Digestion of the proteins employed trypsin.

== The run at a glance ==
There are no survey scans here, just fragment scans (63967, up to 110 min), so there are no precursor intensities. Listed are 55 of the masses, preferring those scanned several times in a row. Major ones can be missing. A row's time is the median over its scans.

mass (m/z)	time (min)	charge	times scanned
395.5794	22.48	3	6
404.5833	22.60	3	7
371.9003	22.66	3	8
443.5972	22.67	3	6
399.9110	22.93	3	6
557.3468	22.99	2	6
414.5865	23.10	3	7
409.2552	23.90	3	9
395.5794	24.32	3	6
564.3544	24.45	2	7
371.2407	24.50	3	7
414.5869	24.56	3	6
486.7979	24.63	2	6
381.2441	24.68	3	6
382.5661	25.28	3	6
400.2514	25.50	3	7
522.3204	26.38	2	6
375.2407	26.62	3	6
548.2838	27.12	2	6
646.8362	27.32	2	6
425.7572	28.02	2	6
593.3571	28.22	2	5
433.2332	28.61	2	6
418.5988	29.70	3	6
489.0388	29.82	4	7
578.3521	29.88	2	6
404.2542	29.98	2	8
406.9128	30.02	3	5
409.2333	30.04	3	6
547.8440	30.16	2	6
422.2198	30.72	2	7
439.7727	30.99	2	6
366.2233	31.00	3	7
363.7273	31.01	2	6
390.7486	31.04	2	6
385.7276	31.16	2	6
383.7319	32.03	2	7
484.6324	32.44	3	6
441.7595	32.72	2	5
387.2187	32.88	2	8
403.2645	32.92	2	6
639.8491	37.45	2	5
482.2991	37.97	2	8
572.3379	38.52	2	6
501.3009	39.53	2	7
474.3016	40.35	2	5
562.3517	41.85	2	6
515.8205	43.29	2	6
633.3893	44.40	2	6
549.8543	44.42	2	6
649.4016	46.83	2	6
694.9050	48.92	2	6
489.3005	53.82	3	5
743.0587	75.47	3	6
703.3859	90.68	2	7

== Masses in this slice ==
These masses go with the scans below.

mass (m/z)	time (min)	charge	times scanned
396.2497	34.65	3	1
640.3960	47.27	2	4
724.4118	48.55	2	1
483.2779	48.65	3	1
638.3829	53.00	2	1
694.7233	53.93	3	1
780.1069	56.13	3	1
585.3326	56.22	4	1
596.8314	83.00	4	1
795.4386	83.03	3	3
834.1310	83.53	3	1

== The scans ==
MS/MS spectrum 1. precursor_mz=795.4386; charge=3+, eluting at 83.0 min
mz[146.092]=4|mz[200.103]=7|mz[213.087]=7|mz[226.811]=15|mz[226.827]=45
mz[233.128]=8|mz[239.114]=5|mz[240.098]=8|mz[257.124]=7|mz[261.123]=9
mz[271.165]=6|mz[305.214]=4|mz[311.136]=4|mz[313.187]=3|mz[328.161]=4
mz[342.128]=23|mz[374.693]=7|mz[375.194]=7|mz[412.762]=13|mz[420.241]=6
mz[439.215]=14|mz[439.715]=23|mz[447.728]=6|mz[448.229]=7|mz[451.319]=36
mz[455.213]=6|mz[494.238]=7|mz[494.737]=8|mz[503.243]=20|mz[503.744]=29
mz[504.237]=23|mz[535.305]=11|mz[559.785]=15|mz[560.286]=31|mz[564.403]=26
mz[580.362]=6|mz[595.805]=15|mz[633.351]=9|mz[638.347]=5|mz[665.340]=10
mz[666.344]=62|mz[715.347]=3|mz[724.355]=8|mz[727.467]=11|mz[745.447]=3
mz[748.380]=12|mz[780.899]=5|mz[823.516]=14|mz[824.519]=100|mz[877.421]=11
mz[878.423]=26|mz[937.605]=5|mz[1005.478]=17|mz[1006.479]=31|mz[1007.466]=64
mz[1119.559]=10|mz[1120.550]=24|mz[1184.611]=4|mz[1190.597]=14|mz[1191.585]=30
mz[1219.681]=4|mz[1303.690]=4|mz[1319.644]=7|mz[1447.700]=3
Putative peptide: (+304.21)-TEMPDELAQQIPYIK(+304.21) [0.99]
Interpreted peaks:
ion	m/z
y(4)	824.52
b(6)	1007.47
b(3)	666.34
y(1)	451.32
b(8)	1191.59
y(2)	564.40
b(5)	878.42
b(7)	1120.55
internal-PDE	342.13
y(4)^2	412.76
b(2)	535.31
y(3)	727.47
internal-PY	261.12
internal-PY-28	233.13
b(9)	1319.64
internal-QQ	257.12
internal-AQ	200.10
internal-PD	213.09
internal-PDEL	455.21
y(5)	937.61
a(3)	638.35
internal-AQQ	328.16
tag ion	305.21
b(10)	1447.70
internal-LAQ	313.19

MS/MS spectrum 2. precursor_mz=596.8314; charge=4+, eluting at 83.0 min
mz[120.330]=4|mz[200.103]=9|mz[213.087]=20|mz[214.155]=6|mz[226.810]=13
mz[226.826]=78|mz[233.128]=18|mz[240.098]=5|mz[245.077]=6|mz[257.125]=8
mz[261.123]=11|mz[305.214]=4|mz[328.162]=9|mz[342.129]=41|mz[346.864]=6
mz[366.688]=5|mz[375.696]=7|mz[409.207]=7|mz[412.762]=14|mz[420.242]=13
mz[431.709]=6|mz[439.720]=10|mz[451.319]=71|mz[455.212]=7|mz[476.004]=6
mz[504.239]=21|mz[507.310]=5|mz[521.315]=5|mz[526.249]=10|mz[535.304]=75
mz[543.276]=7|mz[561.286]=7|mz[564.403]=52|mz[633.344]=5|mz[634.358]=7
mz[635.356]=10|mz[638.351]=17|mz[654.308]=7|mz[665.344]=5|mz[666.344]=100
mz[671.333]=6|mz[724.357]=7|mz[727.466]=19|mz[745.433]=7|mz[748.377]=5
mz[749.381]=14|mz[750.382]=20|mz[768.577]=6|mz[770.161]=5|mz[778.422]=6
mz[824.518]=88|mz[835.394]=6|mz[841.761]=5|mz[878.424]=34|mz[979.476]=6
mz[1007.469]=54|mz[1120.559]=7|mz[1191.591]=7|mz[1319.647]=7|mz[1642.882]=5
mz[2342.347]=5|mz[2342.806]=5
Same neutral mass as scan 1, at another charge and at about the same time. Shared peaks include scan 1's b(7), b(8), b(9), y(1), y(2), y(3), y(4) and y(4)^2.
Putative peptide: (+304.21)-TEMPDELAQQIPYIK(+304.21) [0.99]
Interpreted peaks:
ion	m/z
b(3)	666.34
y(4)	824.52
b(2)	535.30
y(1)	451.32
b(6)	1007.47
y(2)	564.40
internal-PDE	342.13
b(5)	878.42
internal-PD	213.09
y(3)	727.47
internal-PY-28	233.13
a(3)	638.35
y(4)^2	412.76
internal-PY	261.12
internal-PDELA	526.25
internal-AQQ	328.16
internal-AQ	200.10
internal-QQ	257.13
b(9)	1319.65
b(7)	1120.56
b(8)	1191.59
internal-PDEL	455.21
internal-PDELAQ	654.31
y(10)-17^2	745.43
internal-DE	245.08
a(6)	979.48
a(2)	507.31
tag ion	305.21

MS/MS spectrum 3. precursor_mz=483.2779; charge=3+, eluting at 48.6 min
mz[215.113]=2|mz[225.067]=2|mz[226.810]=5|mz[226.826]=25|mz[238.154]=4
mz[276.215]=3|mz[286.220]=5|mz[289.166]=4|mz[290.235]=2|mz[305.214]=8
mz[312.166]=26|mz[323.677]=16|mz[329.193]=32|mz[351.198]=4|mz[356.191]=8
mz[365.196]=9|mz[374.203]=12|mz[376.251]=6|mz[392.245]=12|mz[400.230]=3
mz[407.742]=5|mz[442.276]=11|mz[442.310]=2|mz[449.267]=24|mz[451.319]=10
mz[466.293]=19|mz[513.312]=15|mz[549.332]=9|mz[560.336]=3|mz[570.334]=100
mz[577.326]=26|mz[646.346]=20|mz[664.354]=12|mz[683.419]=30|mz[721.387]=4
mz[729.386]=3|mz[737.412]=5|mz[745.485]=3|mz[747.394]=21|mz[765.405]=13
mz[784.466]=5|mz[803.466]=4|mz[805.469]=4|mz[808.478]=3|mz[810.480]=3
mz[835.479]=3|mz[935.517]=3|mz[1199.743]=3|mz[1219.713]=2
Putative peptide: (+304.21)-SGQSTLGALPGR [0.99]
Interpreted peaks:
ion	m/z
y(6)	570.33
y(3)	329.19
y(7)	683.42
b(3)	577.33
y(3)-17	312.17
b(2)	449.27
b(5)-18	747.39
b(4)-18	646.35
y(5)	513.31
b(5)	765.41
b(4)	664.35
b(1)	392.25
y(4)	442.28
a(3)	549.33
tag ion	305.21
a(5)	737.41
y(8)	784.47
b(7)	935.52
y(2)-17	215.11

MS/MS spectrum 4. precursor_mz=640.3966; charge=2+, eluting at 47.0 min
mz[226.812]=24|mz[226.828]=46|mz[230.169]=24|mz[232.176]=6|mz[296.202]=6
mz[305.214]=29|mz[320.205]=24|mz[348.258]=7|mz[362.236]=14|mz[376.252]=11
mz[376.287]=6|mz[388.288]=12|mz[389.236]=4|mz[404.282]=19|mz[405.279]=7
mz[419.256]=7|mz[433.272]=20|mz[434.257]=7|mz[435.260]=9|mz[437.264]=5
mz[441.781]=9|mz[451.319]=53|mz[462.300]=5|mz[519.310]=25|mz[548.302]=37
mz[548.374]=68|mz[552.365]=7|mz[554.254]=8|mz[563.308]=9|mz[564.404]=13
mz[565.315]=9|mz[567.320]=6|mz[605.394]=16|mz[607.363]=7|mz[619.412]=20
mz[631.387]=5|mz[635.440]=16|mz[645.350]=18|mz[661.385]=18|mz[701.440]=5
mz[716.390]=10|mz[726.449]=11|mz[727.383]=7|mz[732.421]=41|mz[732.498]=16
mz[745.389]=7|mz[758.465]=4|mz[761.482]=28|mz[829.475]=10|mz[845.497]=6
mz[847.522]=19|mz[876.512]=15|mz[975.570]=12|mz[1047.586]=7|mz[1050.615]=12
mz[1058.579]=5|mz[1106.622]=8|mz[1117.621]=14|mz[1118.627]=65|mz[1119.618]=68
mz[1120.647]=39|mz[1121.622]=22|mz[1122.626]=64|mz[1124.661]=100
Putative peptide: (+304.21)-AGDIAPK(+304.21) [0.99]
Interpreted peaks:
ion	m/z
y(2)	548.37
y(1)	451.32
b(5)	732.42
b(3)	548.30
tag ion	305.21
y(3)	619.41
b(2)	433.27
y(5)	847.52
b(4)	661.39
y(4)	732.50
b(1)	376.25
b(6)	829.48
a(2)	405.28
a(1)	348.26
precursor-18^2	631.39

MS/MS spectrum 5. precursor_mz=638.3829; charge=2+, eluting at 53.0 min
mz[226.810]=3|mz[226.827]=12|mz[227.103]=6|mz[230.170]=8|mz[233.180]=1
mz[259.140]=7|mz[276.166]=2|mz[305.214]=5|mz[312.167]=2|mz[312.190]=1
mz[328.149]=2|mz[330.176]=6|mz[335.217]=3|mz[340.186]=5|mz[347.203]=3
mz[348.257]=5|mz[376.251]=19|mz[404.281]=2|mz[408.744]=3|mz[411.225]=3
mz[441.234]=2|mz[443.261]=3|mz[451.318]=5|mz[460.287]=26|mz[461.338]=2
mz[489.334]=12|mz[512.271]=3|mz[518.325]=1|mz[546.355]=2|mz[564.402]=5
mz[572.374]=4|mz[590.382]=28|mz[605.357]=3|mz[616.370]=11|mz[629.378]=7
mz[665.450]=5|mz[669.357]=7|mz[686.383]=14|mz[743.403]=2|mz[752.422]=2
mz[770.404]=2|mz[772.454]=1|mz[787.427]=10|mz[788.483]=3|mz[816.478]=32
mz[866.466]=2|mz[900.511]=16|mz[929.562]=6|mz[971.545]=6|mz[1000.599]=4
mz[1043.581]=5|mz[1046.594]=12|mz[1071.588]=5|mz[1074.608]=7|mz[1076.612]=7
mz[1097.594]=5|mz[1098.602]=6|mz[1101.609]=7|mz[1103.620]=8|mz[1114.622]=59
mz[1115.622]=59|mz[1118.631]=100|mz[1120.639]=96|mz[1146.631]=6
Putative peptide: (+304.21)-AITPEIATR [0.99]
Interpreted peaks:
ion	m/z
b(5)	816.48
b(3)	590.38
y(4)	460.29
b(1)	376.25
y(8)	900.51
y(6)	686.38
b(2)	489.33
y(7)	787.43
y(6)-17	669.36
y(2)-17	259.14
precursor-18^2	629.38
b(6)	929.56
y(3)-17	330.18
a(1)	348.26
tag ion	305.21
internal-PEI	340.19
b(3)-18	572.37
b(7)	1000.60
y(3)	347.20
internal-PEIA	411.23
internal-PEIAT	512.27
a(5)	788.48
y(4)-17	443.26
y(2)	276.17
a(2)	461.34
internal-TPE	328.15
internal-ITPE	441.23
y(7)-17	770.40
internal-ITP	312.19

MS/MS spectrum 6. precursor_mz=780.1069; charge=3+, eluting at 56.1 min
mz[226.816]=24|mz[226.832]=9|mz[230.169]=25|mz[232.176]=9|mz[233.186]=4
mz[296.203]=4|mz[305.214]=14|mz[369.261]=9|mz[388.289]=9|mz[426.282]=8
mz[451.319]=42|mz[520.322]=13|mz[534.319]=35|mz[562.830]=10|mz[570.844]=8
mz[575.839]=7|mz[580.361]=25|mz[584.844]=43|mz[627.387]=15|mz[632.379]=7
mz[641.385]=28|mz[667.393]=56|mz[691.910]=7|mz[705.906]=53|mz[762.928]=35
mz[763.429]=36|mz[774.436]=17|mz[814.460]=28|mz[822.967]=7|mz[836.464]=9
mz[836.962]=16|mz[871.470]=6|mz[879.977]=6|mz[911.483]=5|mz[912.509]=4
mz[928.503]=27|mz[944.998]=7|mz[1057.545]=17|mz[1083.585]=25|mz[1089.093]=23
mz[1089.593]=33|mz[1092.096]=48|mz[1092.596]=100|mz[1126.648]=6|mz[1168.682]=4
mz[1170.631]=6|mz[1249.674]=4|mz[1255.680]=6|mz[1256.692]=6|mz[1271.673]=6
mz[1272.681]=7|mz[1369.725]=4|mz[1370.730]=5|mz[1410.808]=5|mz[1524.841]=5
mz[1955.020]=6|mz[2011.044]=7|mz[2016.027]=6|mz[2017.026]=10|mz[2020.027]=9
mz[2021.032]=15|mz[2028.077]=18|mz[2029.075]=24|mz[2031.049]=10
Putative peptide: (+304.21)-K(+304.21)NSETLENFSEK(+304.21) [0.99]
Interpreted peaks:
ion	m/z
y(3)	667.39
b(7)^2	705.91
b(5)^2	584.84
y(1)	451.32
b(8)^2 13C	763.43
b(4)^2	534.32
b(8)^2	762.93
y(4)	814.46
b(6)^2	641.39
y(5)	928.50
y(2)	580.36
precursor-17^3	774.44
y(6)	1057.55
b(9)^2 13C	836.96
tag ion	305.21
b(9)^2	836.46
b(1)^2	369.26
b(2)^2	426.28
y(8) 13C	1272.68
b(6)-18^2	632.38
b(5)-18^2	575.84
b(10)-17^2	871.47
y(8)	1271.67
y(7)	1170.63
b(10)^2	879.98
b(7)	1410.81
b(8)	1524.84
y(5)-17	911.48
b(5)	1168.68

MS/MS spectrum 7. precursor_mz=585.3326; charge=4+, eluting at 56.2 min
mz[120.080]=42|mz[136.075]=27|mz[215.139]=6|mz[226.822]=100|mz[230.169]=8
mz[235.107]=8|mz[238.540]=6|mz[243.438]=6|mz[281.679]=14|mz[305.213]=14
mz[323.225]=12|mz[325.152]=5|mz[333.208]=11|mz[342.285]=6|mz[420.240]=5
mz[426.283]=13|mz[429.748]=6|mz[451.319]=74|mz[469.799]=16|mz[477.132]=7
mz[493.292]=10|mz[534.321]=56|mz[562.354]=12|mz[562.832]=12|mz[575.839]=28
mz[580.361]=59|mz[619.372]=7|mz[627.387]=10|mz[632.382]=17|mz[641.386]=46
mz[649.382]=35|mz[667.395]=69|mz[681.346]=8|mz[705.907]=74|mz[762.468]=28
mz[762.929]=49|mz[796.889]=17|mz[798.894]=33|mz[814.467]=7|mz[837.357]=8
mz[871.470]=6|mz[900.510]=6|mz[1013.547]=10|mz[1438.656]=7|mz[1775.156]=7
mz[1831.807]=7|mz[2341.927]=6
The same neutral mass as scan 6, at another charge and at about the same time. Shared peaks include that scan's b(4)^2, b(6)^2, b(7)^2, b(8)^2, y(1), y(2), y(3) and y(4).
Putative peptide: (+304.21)-K(+304.21)NSETLENFSEK(+304.21) [0.99]
Interpreted peaks:
ion	m/z
y(1)	451.32
b(7)^2	705.91
y(3)	667.40
y(2)	580.36
b(4)^2	534.32
b(8)^2	762.93
b(6)^2	641.39
imm(F)	120.08
y(3)-18	649.38
b(5)-18^2	575.84
b(6)-18^2	632.38
b(3)^2	469.80
y(2)-18^2	281.68
tag ion	305.21
b(2)^2	426.28
y(2)-18	562.35
internal-FS	235.11
y(4)	814.47
b(10)-17^2	871.47
internal-TL	215.14

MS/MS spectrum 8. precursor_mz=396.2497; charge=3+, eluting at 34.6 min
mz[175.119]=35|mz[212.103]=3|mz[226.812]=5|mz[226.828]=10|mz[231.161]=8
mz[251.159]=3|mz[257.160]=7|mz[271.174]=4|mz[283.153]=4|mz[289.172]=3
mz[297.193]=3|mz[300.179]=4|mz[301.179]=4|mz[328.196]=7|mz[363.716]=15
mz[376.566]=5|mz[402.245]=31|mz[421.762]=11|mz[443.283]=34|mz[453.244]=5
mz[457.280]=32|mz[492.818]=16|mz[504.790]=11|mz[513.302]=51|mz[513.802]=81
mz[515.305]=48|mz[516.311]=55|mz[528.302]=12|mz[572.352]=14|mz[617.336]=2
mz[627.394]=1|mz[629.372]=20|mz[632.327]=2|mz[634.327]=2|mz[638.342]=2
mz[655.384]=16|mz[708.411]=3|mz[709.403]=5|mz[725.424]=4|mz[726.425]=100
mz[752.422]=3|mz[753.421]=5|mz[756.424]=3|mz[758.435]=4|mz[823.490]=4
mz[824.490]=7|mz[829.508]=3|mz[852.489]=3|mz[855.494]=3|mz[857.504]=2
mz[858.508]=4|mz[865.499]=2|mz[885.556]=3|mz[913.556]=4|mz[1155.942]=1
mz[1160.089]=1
Putative peptide: (+304.21)-RPGGLGAVR [0.99]
Interpreted peaks:
ion	m/z
y(8)	726.43
y(1)	175.12
b(7)^2	457.28
y(4)	402.25
y(7)	629.37
b(4)-17	655.38
y(8)^2	363.72
y(6)	572.35
b(6)^2	421.76
b(1)^2	231.16
y(3)-17	328.20
y(2)-17	257.16
y(8)-17	709.40
internal-PGGLGA	453.24
b(2)-17^2	271.17
b(7)	913.56
a(7)	885.56
internal-PGG	212.10

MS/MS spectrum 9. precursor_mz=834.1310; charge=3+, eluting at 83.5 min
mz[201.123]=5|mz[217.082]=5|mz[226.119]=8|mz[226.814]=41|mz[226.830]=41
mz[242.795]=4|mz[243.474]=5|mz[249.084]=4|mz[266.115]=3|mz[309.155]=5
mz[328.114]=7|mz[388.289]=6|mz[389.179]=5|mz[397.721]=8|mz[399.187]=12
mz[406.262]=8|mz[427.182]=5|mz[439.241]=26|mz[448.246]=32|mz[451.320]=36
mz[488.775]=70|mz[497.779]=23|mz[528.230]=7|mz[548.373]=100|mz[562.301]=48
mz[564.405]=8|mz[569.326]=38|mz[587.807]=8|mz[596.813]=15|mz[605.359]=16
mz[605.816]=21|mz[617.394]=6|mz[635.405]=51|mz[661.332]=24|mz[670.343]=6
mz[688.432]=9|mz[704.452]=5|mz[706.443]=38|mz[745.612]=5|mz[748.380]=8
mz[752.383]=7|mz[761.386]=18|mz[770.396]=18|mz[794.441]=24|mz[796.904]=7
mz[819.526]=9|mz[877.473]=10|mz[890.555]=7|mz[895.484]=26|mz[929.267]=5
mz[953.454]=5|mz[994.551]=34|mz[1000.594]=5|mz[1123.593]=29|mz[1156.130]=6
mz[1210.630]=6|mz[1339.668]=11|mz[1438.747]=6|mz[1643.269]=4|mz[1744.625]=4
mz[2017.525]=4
Putative peptide: (+304.21)-TYPQTVESEVTAALASPK(+304.21) [0.99]
Interpreted peaks:
ion	m/z
y(2)	548.37
y(3)	635.41
b(2)	569.33
y(4)	706.44
y(1)	451.32
b(6)	994.55
b(7)	1123.59
b(5)	895.48
b(4)	794.44
b(9)	1339.67
b(5)-18	877.47
y(5)	819.53
y(4)-18	688.43
internal-PQ	226.12
b(1)	406.26
y(6)	890.56
b(8)	1210.63
b(10)	1438.75
y(3)-18	617.39
internal-TV	201.12
internal-ES	217.08
internal-YPQ	389.18

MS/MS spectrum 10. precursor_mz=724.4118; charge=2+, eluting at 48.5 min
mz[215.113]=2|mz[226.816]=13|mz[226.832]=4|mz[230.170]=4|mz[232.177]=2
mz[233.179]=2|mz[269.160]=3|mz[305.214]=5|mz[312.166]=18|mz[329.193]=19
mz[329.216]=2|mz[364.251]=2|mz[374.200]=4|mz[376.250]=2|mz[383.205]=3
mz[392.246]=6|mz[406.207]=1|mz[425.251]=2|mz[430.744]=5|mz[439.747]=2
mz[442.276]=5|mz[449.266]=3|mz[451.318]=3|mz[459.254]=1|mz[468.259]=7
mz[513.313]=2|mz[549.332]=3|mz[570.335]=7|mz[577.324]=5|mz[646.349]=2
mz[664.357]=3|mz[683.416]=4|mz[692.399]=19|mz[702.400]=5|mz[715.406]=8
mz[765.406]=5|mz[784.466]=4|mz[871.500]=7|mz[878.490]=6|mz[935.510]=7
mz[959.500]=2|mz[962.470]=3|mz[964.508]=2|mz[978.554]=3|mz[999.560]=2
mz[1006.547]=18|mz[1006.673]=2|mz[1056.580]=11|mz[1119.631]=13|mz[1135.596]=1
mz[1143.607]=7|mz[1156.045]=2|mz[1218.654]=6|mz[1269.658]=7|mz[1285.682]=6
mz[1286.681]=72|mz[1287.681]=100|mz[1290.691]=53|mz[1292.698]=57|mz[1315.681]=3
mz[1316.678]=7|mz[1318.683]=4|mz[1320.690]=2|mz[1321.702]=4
The same neutral mass as scan 3, in a different charge state and at about the same time. Shared peaks include that scan's b(5), b(7), y(3), y(4), y(5), y(6), y(7) and y(8).
Putative peptide: (+304.21)-SGQSTLGALPGR [0.99]
Interpreted peaks:
ion	m/z
y(3)	329.19
b(8)	1006.55
y(3)-17	312.17
b(9)	1119.63
y(11)	1056.58
precursor-18^2	715.41
b(7)	935.51
y(9)	871.50
y(6)	570.34
b(1)	392.25
b(6)	878.49
b(5)	765.41
b(3)	577.32
tag ion	305.21
y(4)	442.28
y(7)	683.42
y(8)	784.47
a(8)	978.55
b(4)	664.36
b(2)	449.27
a(3)	549.33
y(5)	513.31
a(1)	364.25
y(10)	999.56
b(4)-18	646.35
y(2)-17	215.11
y(4)-17	425.25

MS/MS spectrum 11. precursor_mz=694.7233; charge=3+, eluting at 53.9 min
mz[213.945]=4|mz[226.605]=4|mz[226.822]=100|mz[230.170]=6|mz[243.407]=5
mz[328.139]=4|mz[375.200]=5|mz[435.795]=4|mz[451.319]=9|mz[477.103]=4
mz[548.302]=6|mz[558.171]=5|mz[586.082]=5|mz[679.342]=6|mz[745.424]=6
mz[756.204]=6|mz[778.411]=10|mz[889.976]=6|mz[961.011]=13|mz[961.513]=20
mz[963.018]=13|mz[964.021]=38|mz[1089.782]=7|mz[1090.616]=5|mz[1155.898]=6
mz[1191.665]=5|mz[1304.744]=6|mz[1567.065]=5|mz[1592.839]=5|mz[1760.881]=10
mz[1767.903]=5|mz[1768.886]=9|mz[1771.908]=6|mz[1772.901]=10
Putative peptide: (+304.21)-GEGMVLTGPK(+304.21)EAER [0.90]
Interpreted peaks:
ion	m/z
b(5)	778.41
y(9)	1304.74
b(4)	679.34
b(3)	548.30
y(3)	375.20
y(7)	1090.62
y(8)	1191.67

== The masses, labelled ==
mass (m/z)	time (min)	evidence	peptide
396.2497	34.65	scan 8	(+304.21)-RPGGLGAVR
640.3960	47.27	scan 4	(+304.21)-AGDIAPK(+304.21)
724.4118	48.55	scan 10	(+304.21)-SGQSTLGALPGR
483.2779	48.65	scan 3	(+304.21)-SGQSTLGALPGR
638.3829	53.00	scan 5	(+304.21)-AITPEIATR
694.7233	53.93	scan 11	(+304.21)-GEGMVLTGPK(+304.21)EAER
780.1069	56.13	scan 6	(+304.21)-K(+304.21)NSETLENFSEK(+304.21)
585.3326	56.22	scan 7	(+304.21)-K(+304.21)NSETLENFSEK(+304.21)
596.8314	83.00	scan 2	(+304.21)-TEMPDELAQQIPYIK(+304.21)
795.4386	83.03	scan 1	(+304.21)-TEMPDELAQQIPYIK(+304.21)
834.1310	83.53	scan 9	(+304.21)-TYPQTVESEVTAALASPK(+304.21)